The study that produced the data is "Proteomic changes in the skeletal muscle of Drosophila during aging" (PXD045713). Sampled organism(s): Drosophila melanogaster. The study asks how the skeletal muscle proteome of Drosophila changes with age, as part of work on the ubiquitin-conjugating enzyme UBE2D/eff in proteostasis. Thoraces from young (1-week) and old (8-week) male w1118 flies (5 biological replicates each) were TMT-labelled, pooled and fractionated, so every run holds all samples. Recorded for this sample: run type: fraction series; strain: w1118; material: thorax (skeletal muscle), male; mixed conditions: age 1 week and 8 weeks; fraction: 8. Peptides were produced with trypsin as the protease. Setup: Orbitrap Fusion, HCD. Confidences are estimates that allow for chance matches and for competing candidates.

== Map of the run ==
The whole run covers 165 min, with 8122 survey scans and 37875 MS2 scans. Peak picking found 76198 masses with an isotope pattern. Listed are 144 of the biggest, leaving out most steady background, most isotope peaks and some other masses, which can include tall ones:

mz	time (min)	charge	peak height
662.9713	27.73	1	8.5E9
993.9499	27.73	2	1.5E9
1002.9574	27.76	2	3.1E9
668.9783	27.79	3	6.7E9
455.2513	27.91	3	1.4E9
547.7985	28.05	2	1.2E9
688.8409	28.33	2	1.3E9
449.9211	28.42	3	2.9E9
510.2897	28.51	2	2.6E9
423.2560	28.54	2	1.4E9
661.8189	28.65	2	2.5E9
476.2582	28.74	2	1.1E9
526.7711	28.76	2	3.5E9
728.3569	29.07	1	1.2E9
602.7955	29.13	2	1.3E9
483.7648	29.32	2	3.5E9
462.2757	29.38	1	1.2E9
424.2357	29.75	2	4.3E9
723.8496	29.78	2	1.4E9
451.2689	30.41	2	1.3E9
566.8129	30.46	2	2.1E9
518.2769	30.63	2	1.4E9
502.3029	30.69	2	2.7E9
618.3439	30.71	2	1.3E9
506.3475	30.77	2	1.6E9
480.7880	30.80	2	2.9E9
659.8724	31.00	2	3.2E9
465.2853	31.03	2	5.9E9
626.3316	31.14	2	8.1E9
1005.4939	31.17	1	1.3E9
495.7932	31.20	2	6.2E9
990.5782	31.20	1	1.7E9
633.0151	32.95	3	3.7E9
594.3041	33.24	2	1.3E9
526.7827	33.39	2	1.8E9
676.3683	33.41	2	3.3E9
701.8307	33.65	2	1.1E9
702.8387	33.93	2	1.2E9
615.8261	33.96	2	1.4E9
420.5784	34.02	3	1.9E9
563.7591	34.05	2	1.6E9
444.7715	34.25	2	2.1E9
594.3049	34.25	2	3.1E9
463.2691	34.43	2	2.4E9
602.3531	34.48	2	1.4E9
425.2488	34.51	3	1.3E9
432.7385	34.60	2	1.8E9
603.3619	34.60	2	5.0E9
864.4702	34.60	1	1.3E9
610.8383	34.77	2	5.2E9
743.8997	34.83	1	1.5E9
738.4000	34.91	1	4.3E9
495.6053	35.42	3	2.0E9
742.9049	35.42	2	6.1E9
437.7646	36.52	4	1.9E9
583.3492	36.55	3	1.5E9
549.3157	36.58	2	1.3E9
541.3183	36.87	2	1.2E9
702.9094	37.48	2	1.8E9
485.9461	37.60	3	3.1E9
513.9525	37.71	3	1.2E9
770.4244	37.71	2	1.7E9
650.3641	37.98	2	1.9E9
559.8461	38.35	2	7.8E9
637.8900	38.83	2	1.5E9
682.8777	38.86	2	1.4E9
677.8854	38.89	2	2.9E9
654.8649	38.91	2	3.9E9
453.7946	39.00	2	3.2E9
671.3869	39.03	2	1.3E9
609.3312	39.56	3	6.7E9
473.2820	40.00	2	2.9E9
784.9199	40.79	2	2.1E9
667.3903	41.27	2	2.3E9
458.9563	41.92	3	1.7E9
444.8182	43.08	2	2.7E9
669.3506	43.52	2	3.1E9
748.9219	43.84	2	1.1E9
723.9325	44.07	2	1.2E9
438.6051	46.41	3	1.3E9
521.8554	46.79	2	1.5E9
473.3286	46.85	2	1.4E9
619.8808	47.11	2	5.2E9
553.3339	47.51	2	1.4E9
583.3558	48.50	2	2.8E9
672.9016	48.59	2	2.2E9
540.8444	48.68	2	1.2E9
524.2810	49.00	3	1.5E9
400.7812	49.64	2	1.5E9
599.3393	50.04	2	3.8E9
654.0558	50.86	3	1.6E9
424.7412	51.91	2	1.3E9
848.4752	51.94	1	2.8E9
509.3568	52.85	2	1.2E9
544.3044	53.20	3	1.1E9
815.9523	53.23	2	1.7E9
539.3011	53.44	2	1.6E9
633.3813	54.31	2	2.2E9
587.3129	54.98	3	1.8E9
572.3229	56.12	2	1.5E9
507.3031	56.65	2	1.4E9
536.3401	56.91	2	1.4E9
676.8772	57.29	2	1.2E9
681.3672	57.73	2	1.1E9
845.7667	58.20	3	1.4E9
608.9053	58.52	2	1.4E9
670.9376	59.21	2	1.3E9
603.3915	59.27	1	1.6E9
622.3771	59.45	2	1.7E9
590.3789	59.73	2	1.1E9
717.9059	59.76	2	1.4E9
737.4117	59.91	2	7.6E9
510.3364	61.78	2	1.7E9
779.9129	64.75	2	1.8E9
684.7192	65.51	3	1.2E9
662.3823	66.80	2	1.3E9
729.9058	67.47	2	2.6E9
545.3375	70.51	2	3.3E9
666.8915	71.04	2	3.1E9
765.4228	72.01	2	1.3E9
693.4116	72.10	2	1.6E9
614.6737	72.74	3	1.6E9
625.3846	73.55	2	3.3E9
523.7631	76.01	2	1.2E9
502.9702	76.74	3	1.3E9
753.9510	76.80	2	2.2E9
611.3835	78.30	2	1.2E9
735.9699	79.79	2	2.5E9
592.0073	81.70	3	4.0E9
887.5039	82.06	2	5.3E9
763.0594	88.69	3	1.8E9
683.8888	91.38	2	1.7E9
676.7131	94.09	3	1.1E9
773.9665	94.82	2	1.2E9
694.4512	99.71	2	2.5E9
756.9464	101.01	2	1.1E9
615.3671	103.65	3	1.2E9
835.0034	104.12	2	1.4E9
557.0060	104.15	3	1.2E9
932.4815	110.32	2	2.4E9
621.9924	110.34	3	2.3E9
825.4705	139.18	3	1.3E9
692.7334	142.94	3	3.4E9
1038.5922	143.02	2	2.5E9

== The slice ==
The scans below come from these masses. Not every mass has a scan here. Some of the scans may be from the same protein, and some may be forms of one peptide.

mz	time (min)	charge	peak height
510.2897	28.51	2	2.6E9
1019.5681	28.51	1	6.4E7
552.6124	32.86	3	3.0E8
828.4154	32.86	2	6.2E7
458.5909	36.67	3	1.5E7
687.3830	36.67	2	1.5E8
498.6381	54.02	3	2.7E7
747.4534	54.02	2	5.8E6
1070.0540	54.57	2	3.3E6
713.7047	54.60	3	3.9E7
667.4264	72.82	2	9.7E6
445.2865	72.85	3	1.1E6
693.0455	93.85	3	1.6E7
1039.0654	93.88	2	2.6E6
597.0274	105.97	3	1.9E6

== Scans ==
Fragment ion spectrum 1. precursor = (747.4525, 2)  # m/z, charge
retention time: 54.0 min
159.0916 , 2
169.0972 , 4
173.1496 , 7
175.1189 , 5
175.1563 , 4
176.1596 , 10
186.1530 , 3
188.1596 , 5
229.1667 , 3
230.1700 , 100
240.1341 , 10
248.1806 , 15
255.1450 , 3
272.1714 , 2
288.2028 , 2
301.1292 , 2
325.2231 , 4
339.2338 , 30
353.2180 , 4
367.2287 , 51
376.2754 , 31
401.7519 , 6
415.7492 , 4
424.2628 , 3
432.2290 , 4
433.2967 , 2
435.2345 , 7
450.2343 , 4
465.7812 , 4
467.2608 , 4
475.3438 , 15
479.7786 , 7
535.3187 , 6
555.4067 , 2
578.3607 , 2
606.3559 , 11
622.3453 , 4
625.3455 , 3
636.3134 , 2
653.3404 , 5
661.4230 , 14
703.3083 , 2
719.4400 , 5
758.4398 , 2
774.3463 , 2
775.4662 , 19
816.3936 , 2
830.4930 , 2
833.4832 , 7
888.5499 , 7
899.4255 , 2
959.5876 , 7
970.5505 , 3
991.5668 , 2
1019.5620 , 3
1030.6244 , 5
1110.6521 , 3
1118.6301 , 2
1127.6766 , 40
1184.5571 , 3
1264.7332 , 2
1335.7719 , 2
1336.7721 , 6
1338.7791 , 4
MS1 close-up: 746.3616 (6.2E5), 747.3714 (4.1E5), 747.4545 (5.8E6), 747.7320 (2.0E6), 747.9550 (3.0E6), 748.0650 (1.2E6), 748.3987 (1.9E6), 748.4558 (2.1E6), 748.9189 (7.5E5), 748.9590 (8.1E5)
Peak annotations: 376.2754 = y1, 475.3438 = y2, 661.4230 = y3, 775.4662 = y4, 888.5499 = y5, 959.5876 = y6, 1030.6244 = y7, 1127.6766 = y8, 367.2287 = b1, 535.3187 = b3, 606.3559 = b4, 719.4400 = b5, 833.4832 = b6, 1019.5620 = b7, 1118.6301 = b8, 758.4398 = y4-NH3, 1110.6521 = y8-NH3, 339.2338 = a1, 578.3607 = a4, 991.5668 = a7, 169.0972 = PA internal, 240.1341 = PAA internal, 301.1292 = NW internal, 353.2180 = PAAI internal, 467.2608 = PAAIN internal, 653.3404 = PAAINW internal, 159.0916 = W immonium, 230.1700 = whole tag
Putative peptide: [+229.1629]-HPAAINWVK[+229.1629] (confident)
Protein: Cellular repressor of E1A-stimulated genes CREG (CREG, O76804)

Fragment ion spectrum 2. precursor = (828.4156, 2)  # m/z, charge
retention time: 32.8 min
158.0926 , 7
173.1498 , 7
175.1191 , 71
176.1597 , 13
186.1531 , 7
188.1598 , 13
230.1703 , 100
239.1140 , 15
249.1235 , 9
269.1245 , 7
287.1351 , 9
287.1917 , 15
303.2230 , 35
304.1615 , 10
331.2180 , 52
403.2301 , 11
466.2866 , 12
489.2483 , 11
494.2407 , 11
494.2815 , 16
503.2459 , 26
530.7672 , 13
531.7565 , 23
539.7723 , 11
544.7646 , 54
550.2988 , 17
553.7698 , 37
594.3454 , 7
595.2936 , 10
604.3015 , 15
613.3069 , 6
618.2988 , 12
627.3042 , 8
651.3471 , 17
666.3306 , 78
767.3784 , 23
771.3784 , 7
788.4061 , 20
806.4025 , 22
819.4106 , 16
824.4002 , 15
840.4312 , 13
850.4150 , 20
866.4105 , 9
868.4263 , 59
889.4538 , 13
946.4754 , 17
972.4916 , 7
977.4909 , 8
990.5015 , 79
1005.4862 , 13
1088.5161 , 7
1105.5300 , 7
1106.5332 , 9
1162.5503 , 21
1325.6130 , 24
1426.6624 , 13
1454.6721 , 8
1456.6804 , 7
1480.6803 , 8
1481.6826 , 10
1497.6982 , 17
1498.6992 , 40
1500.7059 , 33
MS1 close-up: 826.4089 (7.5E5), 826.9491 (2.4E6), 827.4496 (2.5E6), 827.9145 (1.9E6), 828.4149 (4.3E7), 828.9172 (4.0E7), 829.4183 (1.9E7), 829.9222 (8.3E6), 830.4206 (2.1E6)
Peak annotations: 175.1191 = y1, 304.1615 = y2, 403.2301 = y3, 550.2988 = y4, 651.3471 = y5, 788.4061 = y6, 889.4538 = y7, 990.5015 = y8, 1105.5300 = y9, 1162.5503 = y10, 1325.6130 = y11, 331.2180 = b1, 494.2815 = b2, 666.3306 = b4, 767.3784 = b5, 868.4263 = b6, 1005.4862 = b7, 503.2459 = b7(2+), 1106.5332 = b8, 553.7698 = b8(2+), 627.3042 = b9(2+), 158.0926 = y1-NH3, 287.1351 = y2-NH3, 771.3784 = y6-NH3, 972.4916 = y8-H2O, 850.4150 = b6-H2O, 494.2407 = b7-H2O(2+), 1088.5161 = b8-H2O, 544.7646 = b8-H2O(2+), 618.2988 = b9-H2O(2+), 303.2230 = a1, 466.2866 = a2, 840.4312 = a6, 977.4909 = a7, 819.4106 = prec-H2O(2+), 239.1140 = TH internal, 249.1235 = TF internal, 230.1703 = whole tag
Putative peptide: [+229.1629]-TYGDTTHTFVER (confident)
Protein: 4-hydroxyphenylpyruvate dioxygenase (Hpd, Q9VPF3)

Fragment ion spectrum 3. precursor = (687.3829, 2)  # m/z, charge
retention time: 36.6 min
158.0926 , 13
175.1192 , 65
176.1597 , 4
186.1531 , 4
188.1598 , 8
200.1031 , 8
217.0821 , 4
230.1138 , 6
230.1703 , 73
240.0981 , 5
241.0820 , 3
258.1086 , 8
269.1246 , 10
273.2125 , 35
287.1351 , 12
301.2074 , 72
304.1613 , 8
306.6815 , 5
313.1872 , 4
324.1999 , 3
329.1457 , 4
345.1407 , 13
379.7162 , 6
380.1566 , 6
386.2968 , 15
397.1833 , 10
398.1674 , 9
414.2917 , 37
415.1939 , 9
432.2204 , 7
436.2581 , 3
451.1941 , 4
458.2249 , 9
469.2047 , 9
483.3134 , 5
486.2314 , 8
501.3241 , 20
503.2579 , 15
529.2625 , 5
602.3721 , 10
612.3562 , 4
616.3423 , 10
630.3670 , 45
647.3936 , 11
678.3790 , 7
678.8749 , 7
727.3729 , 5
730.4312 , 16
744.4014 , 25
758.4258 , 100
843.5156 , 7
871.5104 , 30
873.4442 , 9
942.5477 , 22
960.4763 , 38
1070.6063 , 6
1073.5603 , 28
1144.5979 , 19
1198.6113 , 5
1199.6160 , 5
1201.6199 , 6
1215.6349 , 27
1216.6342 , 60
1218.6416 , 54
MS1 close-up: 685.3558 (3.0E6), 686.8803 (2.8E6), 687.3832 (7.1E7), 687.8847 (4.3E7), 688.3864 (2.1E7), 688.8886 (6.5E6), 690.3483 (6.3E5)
Peak annotations: 175.1192 = y1, 304.1613 = y2, 432.2204 = y3, 503.2579 = y4, 616.3423 = y5, 744.4014 = y6, 873.4442 = y7, 960.4763 = y8, 1073.5603 = y9, 301.2074 = b1, 414.2917 = b2, 501.3241 = b3, 630.3670 = b4, 758.4258 = b5, 871.5104 = b6, 942.5477 = b7, 1070.6063 = b8, 158.0926 = y1-NH3, 287.1351 = y2-NH3, 415.1939 = y3-NH3, 486.2314 = y4-NH3, 727.3729 = y6-NH3, 483.3134 = b3-H2O, 612.3562 = b4-H2O, 273.2125 = a1, 386.2968 = a2, 602.3721 = a4, 730.4312 = a5, 843.5156 = a6, 678.3790 = prec-H2O(2+), 678.8749 = prec-NH3(2+), 200.1031 = AQ internal, 217.0821 = SE internal, 230.1138 = EQ-CO internal, 240.0981 = EQ-H2O internal, 258.1086 = EQ internal, 313.1872 = QIA internal, 329.1457 = AQE internal, 345.1407 = SEQ internal, 458.2249 = ISEQ internal, 230.1703 = whole tag
Putative peptide: [+229.1629]-AISEQIAQER (confident)
Protein: Myosin heavy chain, non-muscle (zip, Q99323)

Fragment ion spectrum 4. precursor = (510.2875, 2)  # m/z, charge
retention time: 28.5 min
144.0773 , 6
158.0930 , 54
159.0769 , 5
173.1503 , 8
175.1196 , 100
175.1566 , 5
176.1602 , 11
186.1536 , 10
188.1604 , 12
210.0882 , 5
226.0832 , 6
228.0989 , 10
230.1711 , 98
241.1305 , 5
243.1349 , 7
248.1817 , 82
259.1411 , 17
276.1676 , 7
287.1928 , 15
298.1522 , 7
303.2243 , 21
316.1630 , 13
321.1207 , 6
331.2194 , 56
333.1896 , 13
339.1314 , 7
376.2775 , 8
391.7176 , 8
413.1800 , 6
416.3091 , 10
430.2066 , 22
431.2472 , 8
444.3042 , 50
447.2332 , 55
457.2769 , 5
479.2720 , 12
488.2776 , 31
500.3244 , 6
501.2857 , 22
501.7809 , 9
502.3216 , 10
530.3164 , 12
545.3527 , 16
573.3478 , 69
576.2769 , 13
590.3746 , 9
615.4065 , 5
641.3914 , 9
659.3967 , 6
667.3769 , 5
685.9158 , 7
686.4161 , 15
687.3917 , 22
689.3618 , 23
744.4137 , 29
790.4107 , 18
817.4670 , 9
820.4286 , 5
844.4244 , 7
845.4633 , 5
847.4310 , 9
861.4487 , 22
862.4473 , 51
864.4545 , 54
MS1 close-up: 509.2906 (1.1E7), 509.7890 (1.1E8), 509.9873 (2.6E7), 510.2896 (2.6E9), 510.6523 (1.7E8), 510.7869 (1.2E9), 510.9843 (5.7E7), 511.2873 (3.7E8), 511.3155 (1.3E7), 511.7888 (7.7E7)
Peak annotations: 175.1196 = y1, 276.1676 = y2, 333.1896 = y3, 447.2332 = y4, 576.2769 = y5, 689.3618 = y6, 331.2194 = b1, 444.3042 = b2, 573.3478 = b3, 687.3917 = b4, 744.4137 = b5, 845.4633 = b6, 158.0930 = y1-NH3, 259.1411 = y2-NH3, 316.1630 = y3-NH3, 430.2066 = y4-NH3, 303.2243 = a1, 416.3091 = a2, 545.3527 = a3, 659.3967 = a4, 817.4670 = a6, 501.2857 = prec-H2O(2+), 501.7809 = prec-NH3(2+), 159.0769 = GT internal, 243.1349 = LE internal, 230.1711 = whole tag
Putative peptide: [+229.1629]-TLENGTR (confident)
Protein: UTP--glucose-1-phosphate uridylyltransferase (Ugp, Q9VSW1)

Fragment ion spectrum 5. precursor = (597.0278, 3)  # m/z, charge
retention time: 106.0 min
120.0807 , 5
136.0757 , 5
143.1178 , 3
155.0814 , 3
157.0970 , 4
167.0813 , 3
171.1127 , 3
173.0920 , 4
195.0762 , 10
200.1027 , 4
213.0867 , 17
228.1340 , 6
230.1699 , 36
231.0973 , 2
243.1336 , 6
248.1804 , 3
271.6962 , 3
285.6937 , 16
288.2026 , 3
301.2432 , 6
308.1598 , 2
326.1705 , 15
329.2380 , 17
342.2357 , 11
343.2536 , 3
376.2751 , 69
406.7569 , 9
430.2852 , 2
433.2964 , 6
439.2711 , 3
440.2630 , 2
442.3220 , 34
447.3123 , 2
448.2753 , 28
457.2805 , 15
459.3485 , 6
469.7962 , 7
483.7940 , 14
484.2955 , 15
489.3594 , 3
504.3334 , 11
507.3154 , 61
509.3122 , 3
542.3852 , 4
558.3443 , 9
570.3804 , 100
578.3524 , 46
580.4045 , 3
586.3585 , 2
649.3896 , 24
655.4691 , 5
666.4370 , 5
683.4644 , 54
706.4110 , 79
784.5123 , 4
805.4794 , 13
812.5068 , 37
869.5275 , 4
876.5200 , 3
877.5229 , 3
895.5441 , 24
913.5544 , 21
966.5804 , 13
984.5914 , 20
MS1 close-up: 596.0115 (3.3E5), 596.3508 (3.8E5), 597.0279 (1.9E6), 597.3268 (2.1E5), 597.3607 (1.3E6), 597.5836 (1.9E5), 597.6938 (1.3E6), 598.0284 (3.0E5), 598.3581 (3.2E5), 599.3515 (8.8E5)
Peak annotations: 376.2751 = y1, 507.3154 = y2, 578.3524 = y3, 649.3896 = y4, 706.4110 = y5, 805.4794 = y6, 876.5200 = y7, 329.2380 = b1, 442.3220 = b2, 570.3804 = b3, 683.4644 = b4, 812.5068 = b5, 913.5544 = b6, 984.5914 = b7, 666.4370 = b4-NH3, 895.5441 = b6-H2O, 966.5804 = b7-H2O, 301.2432 = a1, 542.3852 = a3, 655.4691 = a4, 784.5123 = a5, 143.1178 = AV-CO internal, 155.0814 = TA-H2O internal, 157.0970 = VG internal, 171.1127 = AV internal, 173.0920 = TA internal, 200.1027 = GAA internal, 213.0867 = ET-H2O internal, 228.1340 = AVG internal, 231.0973 = ET internal, 243.1336 = LE internal, 230.1699 = whole tag
Putative peptide: [+229.1629]-VIQLETAVGAAMK[+229.1629] (confident)
Protein: UTP--glucose-1-phosphate uridylyltransferase (Ugp, Q9VSW1)

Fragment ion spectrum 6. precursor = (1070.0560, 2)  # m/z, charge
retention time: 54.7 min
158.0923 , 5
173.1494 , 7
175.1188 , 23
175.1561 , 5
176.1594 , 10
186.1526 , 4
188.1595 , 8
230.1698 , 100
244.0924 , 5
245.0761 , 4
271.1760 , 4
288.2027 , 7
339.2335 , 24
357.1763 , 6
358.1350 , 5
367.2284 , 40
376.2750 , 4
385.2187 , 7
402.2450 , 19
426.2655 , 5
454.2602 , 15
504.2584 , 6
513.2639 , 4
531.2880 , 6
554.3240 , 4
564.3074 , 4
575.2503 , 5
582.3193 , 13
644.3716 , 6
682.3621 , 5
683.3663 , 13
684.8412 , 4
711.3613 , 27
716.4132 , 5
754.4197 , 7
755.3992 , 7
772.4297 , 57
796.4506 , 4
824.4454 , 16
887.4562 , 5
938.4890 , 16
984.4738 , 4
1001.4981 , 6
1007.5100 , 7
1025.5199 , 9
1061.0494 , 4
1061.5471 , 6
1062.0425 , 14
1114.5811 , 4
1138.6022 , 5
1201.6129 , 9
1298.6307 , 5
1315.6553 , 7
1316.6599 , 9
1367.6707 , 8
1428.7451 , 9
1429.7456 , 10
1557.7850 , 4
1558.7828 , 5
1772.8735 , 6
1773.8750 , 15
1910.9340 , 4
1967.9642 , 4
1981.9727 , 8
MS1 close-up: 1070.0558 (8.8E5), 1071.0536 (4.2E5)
Peak annotations: 175.1188 = y1, 288.2027 = y2, 402.2450 = y3, 531.2880 = y4, 644.3716 = y5, 772.4297 = y6, 887.4562 = y7, 1001.4981 = y8, 1114.5811 = y9, 1201.6129 = y10, 1315.6553 = y11, 1428.7451 = y12, 1557.7850 = y13, 1772.8735 = y15, 367.2284 = b1, 454.2602 = b2, 582.3193 = b3, 711.3613 = b4, 824.4454 = b5, 938.4890 = b6, 1025.5199 = b7, 1138.6022 = b8, 1367.6707 = b10, 158.0923 = y1-NH3, 271.1760 = y2-NH3, 385.2187 = y3-NH3, 754.4197 = y6-H2O, 755.3992 = y6-NH3, 984.4738 = y8-NH3, 1298.6307 = y11-NH3, 564.3074 = b3-H2O, 1007.5100 = b7-H2O, 339.2335 = a1, 426.2655 = a2, 554.3240 = a3, 683.3663 = a4, 796.4506 = a5, 1061.0494 = prec-H2O(2+), 1061.5471 = prec-NH3(2+), 244.0924 = DQ internal, 357.1763 = ELN internal, 358.1350 = NDQ internal, 230.1698 = whole tag, 1062.0425 = prec-NH3(2+)+i, 1316.6599 = y11+i, 1429.7456 = y12+i, 1558.7828 = y13+i
Putative peptide: [+229.1629]-HSQELNSINDQLENLR (confident)
Protein: Myosin heavy chain, non-muscle (zip, Q99323)

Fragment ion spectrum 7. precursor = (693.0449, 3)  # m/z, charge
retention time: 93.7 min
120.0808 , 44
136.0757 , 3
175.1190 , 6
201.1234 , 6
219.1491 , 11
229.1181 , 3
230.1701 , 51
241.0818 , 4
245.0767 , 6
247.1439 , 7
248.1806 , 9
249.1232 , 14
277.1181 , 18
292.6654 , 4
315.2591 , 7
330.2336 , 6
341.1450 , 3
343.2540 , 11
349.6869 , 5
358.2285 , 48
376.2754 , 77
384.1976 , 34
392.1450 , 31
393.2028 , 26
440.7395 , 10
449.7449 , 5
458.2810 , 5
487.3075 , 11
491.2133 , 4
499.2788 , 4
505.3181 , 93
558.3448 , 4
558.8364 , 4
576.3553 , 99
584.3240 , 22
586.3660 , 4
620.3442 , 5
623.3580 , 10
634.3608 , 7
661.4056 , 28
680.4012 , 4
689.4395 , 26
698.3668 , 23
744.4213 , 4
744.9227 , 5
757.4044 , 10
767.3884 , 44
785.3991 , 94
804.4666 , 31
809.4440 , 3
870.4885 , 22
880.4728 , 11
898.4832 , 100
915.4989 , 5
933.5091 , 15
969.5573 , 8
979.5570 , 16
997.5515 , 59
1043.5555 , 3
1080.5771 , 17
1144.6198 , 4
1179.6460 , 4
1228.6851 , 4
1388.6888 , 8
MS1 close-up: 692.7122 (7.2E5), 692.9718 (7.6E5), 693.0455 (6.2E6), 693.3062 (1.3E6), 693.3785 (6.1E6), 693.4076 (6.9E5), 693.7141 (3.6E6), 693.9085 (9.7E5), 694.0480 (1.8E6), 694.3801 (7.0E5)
Peak annotations: 376.2754 = y1, 505.3181 = y2, 576.3553 = y3, 689.4395 = y4, 804.4666 = y5, 933.5091 = y6, 1080.5771 = y7, 1179.6460 = y8, 358.2285 = b1, 584.3240 = b3, 698.3668 = b4, 785.3991 = b5, 898.4832 = b6, 997.5515 = b7, 1144.6198 = b8, 1388.6888 = b10, 487.3075 = y2-H2O, 558.3448 = y3-H2O, 915.4989 = y6-H2O, 767.3884 = b5-H2O, 880.4728 = b6-H2O, 330.2336 = a1, 757.4044 = a5, 870.4885 = a6, 969.5573 = a7, 201.1234 = SL internal, 219.1491 = VF-CO internal, 229.1181 = DL internal, 245.0767 = ED internal, 247.1439 = VF internal, 249.1232 = FE-CO internal, 277.1181 = FE internal, 341.1450 = PEN internal, 392.1450 = FED internal, 491.2133 = VFED internal, 120.0808 = F immonium, 230.1701 = whole tag
Putative peptide: [+229.1629]-QPENSLVFEDLAEK[+229.1629] (confident)
Protein: Uncharacterized protein, isoform A (Dmel\CG9497, Q9VMF1)

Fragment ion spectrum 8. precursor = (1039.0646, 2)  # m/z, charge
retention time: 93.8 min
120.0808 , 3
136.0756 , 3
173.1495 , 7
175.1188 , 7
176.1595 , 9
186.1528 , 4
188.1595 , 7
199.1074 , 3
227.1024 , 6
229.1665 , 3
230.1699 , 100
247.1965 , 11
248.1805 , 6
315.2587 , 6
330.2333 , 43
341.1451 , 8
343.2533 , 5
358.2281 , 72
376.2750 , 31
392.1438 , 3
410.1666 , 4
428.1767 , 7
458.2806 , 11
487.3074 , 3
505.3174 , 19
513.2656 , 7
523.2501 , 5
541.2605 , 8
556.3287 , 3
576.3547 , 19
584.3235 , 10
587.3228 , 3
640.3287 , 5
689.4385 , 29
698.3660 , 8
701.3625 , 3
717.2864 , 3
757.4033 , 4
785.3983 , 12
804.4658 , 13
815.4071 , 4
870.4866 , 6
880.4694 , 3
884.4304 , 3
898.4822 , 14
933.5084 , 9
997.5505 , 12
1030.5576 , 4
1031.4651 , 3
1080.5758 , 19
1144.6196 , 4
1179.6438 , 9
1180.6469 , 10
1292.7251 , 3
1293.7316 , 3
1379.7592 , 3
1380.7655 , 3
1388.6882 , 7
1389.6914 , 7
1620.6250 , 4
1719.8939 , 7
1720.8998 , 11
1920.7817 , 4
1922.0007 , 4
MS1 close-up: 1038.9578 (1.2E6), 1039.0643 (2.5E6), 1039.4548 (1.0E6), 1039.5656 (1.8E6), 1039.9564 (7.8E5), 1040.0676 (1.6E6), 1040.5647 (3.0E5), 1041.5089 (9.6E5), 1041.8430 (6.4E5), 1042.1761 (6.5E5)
The same neutral mass as scan 7, at another charge and at about the same time. The peaks in common include scan 7's y1, y2, y3, y4, y5, y6, y7 and y8.
Peak annotations: 376.2750 = y1, 505.3174 = y2, 576.3547 = y3, 689.4385 = y4, 804.4658 = y5, 933.5084 = y6, 1080.5758 = y7, 1179.6438 = y8, 1292.7251 = y9, 1379.7592 = y10, 1719.8939 = y13, 358.2281 = b1, 584.3235 = b3, 698.3660 = b4, 785.3983 = b5, 898.4822 = b6, 997.5505 = b7, 1144.6196 = b8, 1388.6882 = b10, 487.3074 = y2-H2O, 880.4694 = b6-H2O, 330.2333 = a1, 556.3287 = a3, 757.4033 = a5, 870.4866 = a6, 1030.5576 = prec-NH3(2+), 199.1074 = PE-CO internal, 227.1024 = PE internal, 341.1451 = PEN internal, 392.1438 = FED internal, 428.1767 = PENS internal, 541.2605 = PENSL internal, 640.3287 = PENSLV internal, 120.0808 = F immonium, 230.1699 = whole tag, 1180.6469 = y8+i, 1293.7316 = y9+i, 1380.7655 = y10+i, 1389.6914 = b10+i, 1720.8998 = y13+i
Putative peptide: [+229.1629]-QPENSLVFEDLAEK[+229.1629] (confident)
Protein: Uncharacterized protein, isoform A (Dmel\CG9497, Q9VMF1)

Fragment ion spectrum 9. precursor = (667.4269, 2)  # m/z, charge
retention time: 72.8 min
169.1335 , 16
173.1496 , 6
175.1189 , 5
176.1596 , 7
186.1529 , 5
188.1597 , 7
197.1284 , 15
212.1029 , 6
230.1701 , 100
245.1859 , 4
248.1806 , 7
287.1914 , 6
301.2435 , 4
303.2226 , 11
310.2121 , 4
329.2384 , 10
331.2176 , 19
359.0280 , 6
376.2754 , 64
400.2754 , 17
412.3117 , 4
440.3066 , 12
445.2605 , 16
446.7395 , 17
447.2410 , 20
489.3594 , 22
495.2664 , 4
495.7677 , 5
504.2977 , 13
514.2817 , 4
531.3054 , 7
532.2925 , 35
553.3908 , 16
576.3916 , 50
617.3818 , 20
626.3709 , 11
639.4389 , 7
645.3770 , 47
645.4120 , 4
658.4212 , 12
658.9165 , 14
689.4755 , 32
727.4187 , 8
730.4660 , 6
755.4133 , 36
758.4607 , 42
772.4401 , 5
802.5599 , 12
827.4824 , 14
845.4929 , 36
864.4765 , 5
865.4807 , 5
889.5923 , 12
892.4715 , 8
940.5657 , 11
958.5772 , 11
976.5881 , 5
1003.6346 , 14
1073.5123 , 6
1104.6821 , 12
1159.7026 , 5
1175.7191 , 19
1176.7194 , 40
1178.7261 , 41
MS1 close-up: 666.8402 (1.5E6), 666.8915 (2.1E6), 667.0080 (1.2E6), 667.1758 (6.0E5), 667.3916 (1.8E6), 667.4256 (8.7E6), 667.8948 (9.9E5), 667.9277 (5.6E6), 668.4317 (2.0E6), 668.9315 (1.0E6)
Peak annotations: 376.2754 = y1, 489.3594 = y2, 576.3916 = y3, 689.4755 = y4, 802.5599 = y5, 889.5923 = y6, 1003.6346 = y7, 331.2176 = b1, 445.2605 = b2, 532.2925 = b3, 645.3770 = b4, 758.4607 = b5, 845.4929 = b6, 958.5772 = b7, 514.2817 = b3-H2O, 827.4824 = b6-H2O, 940.5657 = b7-H2O, 303.2226 = a1, 504.2977 = a3, 617.3818 = a4, 730.4660 = a5, 658.4212 = prec-H2O(2+), 658.9165 = prec-NH3(2+), 230.1701 = whole tag
Putative peptide: [+229.1629]-TNSLLSIK[+229.1629] (confident)
Protein: U5 small nuclear ribonucleoprotein 200 kDa helicase (Brr2, Q9VUV9)

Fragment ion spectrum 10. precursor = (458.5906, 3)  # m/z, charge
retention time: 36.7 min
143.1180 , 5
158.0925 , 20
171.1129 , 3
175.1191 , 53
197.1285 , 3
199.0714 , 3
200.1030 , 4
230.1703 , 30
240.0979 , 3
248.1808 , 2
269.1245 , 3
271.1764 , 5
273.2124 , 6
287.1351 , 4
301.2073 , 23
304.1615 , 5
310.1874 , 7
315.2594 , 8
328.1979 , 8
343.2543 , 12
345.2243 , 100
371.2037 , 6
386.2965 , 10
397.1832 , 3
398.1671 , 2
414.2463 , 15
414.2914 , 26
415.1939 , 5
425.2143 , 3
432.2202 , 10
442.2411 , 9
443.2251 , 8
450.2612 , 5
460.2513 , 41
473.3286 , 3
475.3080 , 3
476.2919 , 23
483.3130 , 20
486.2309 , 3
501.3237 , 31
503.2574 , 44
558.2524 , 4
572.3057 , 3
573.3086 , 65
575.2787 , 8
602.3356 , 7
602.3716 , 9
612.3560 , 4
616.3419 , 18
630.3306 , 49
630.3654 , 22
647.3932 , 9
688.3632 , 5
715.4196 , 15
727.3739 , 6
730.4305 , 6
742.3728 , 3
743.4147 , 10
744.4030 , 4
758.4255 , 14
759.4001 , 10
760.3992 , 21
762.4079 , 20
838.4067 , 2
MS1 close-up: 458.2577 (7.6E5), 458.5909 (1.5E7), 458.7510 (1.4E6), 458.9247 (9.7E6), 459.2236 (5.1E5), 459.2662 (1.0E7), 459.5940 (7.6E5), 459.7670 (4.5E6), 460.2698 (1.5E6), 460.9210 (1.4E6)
The same neutral mass as scan 3, at another charge and at about the same time. Shared peaks include scan 3's b4, b5, y1, y2, y3, y4, y5 and y6.
Peak annotations: 175.1191 = y1, 304.1615 = y2, 432.2202 = y3, 503.2574 = y4, 616.3419 = y5, 744.4030 = y6, 301.2073 = b1, 414.2914 = b2, 501.3237 = b3, 630.3654 = b4, 758.4255 = b5, 158.0925 = y1-NH3, 287.1351 = y2-NH3, 415.1939 = y3-NH3, 486.2309 = y4-NH3, 727.3739 = y6-NH3, 483.3130 = b3-H2O, 612.3560 = b4-H2O, 273.2124 = a1, 386.2965 = a2, 473.3286 = a3, 602.3716 = a4, 730.4305 = a5, 230.1703 = whole tag
Putative peptide: [+229.1629]-AISEQIAQER (confident)
Protein: Myosin heavy chain, non-muscle (zip, Q99323)

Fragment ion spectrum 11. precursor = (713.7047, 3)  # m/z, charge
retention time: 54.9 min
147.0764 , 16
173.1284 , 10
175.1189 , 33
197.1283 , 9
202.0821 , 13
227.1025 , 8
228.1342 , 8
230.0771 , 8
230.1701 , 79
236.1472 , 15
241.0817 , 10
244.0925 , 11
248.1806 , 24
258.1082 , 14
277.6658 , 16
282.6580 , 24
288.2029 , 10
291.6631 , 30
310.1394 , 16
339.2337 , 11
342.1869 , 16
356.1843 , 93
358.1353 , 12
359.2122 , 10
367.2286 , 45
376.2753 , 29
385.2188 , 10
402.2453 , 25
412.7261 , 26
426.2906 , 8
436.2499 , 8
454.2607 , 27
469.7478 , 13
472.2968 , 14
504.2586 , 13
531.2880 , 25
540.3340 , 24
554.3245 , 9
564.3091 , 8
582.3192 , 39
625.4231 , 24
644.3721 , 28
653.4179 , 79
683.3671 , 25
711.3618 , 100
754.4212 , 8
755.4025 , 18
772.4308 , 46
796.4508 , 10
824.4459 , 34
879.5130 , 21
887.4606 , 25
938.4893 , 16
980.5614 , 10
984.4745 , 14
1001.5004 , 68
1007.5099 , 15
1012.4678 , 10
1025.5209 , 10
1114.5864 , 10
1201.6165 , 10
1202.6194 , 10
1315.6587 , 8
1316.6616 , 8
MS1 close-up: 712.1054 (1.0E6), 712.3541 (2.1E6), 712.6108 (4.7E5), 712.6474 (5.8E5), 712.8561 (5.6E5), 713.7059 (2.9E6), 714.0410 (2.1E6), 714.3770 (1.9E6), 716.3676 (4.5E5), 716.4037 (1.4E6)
The same neutral mass as scan 6, at another charge and at about the same time. Recurring here: that scan's y4, y5, y6, y7, y8, y9, y10 and y11.
Peak annotations: 175.1189 = y1, 288.2029 = y2, 402.2453 = y3, 531.2880 = y4, 644.3721 = y5, 772.4308 = y6, 887.4606 = y7, 1001.5004 = y8, 1114.5864 = y9, 1201.6165 = y10, 1315.6587 = y11, 367.2286 = b1, 454.2607 = b2, 582.3192 = b3, 291.6631 = b3(2+), 711.3618 = b4, 356.1843 = b4(2+), 824.4459 = b5, 412.7261 = b5(2+), 938.4893 = b6, 469.7478 = b6(2+), 1025.5209 = b7, 385.2188 = y3-NH3, 754.4212 = y6-H2O, 755.4025 = y6-NH3, 984.4745 = y8-NH3, 436.2499 = b2-H2O, 564.3091 = b3-H2O, 282.6580 = b3-H2O(2+), 1007.5099 = b7-H2O, 504.2586 = b7-H2O(2+), 339.2337 = a1, 554.3245 = a3, 683.3671 = a4, 796.4508 = a5, 202.0821 = NS internal, 228.1342 = LN internal, 230.0771 = ND internal, 244.0925 = DQ internal, 258.1082 = QE internal, 358.1353 = NDQ internal, 230.1701 = whole tag, 1202.6194 = y10+i, 1316.6616 = y11+i
Putative peptide: [+229.1629]-HSQELNSINDQLENLR (confident)
Protein: Myosin heavy chain, non-muscle (zip, Q99323)

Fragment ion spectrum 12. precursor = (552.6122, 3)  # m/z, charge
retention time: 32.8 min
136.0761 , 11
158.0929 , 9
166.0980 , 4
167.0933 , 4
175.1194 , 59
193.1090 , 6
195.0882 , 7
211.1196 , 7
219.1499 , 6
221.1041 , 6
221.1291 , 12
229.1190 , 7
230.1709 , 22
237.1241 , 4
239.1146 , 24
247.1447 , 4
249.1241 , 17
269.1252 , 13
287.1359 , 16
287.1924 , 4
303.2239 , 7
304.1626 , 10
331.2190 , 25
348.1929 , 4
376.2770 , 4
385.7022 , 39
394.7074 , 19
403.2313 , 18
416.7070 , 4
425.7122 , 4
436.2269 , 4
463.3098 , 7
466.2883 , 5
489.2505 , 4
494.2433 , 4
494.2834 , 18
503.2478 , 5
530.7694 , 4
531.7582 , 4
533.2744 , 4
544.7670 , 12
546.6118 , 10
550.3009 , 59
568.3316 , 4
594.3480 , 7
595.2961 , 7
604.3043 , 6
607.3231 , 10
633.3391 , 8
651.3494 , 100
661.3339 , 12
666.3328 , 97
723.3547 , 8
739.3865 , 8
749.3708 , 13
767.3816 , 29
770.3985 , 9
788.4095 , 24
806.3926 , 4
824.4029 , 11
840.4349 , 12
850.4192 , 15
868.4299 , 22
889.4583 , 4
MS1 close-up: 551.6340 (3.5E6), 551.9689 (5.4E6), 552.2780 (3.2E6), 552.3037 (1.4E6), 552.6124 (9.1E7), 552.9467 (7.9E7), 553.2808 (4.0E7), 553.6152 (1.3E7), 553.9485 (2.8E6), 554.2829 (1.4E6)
Same neutral mass as scan 2, at another charge and at about the same time. The peaks in common include that scan's b7(2+), y1, y2, y3, y4, y5, y6 and y7.
Peak annotations: 175.1194 = y1, 304.1626 = y2, 403.2313 = y3, 550.3009 = y4, 651.3494 = y5, 788.4095 = y6, 394.7074 = y6(2+), 889.4583 = y7, 331.2190 = b1, 494.2834 = b2, 666.3328 = b4, 767.3816 = b5, 868.4299 = b6, 503.2478 = b7(2+), 158.0929 = y1-NH3, 287.1359 = y2-NH3, 533.2744 = y4-NH3, 633.3391 = y5-H2O, 770.3985 = y6-H2O, 385.7022 = y6-H2O(2+), 436.2269 = y7-H2O(2+), 749.3708 = b5-H2O, 850.4192 = b6-H2O, 494.2433 = b7-H2O(2+), 544.7670 = b8-H2O(2+), 303.2239 = a1, 466.2883 = a2, 739.3865 = a5, 840.4349 = a6, 546.6118 = prec-H2O(3+), 211.1196 = TH-CO internal, 219.1499 = FV-CO internal, 221.1041 = TH-H2O internal, 221.1291 = TF-CO internal, 229.1190 = VE internal, 239.1146 = TH internal, 247.1447 = FV internal, 249.1241 = TF internal, 348.1929 = TFV internal, 136.0761 = Y immonium, 230.1709 = whole tag
Putative peptide: [+229.1629]-TYGDTTHTFVER (confident)
Protein: 4-hydroxyphenylpyruvate dioxygenase (Hpd, Q9VPF3)

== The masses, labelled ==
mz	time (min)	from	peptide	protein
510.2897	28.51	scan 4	[+229.1629]-TLENGTR	Ugp
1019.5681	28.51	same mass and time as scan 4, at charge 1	[+229.1629]-TLENGTR	Ugp
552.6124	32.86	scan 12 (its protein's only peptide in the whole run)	[+229.1629]-TYGDTTHTFVER	Hpd (rests on one peptide)
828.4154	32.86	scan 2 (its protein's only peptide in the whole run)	[+229.1629]-TYGDTTHTFVER	Hpd (rests on one peptide)
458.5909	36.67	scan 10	[+229.1629]-AISEQIAQER	zip
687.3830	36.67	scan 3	[+229.1629]-AISEQIAQER	zip
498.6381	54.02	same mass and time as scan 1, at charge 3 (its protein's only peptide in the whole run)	[+229.1629]-HPAAINWVK[+229.1629]	CREG (rests on one peptide)
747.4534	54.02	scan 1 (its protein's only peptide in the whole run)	[+229.1629]-HPAAINWVK[+229.1629]	CREG (rests on one peptide)
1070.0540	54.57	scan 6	[+229.1629]-HSQELNSINDQLENLR	zip
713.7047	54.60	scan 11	[+229.1629]-HSQELNSINDQLENLR	zip
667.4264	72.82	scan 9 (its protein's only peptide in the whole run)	[+229.1629]-TNSLLSIK[+229.1629]	Brr2 (rests on one peptide)
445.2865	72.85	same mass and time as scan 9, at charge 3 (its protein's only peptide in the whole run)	[+229.1629]-TNSLLSIK[+229.1629]	Brr2 (rests on one peptide)
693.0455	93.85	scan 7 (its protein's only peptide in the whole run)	[+229.1629]-QPENSLVFEDLAEK[+229.1629]	Uncharacterized protein, isoform A (Q9VMF1) (rests on one peptide)
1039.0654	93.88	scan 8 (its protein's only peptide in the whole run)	[+229.1629]-QPENSLVFEDLAEK[+229.1629]	Uncharacterized protein, isoform A (Q9VMF1) (rests on one peptide)
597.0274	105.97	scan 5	[+229.1629]-VIQLETAVGAAMK[+229.1629]	Ugp

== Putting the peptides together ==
- Scans 3, 6, 10 and 11: 2 peptides of Myosin heavy chain, non-muscle (zip, Q99323). These scans cover residues 1285-1300 and 1546-1555 of its 2057 residues.
- Scans 4 and 5: 2 peptides of UTP--glucose-1-phosphate uridylyltransferase (Ugp, Q9VSW1). These scans cover residues 369-388 of its 520 residues.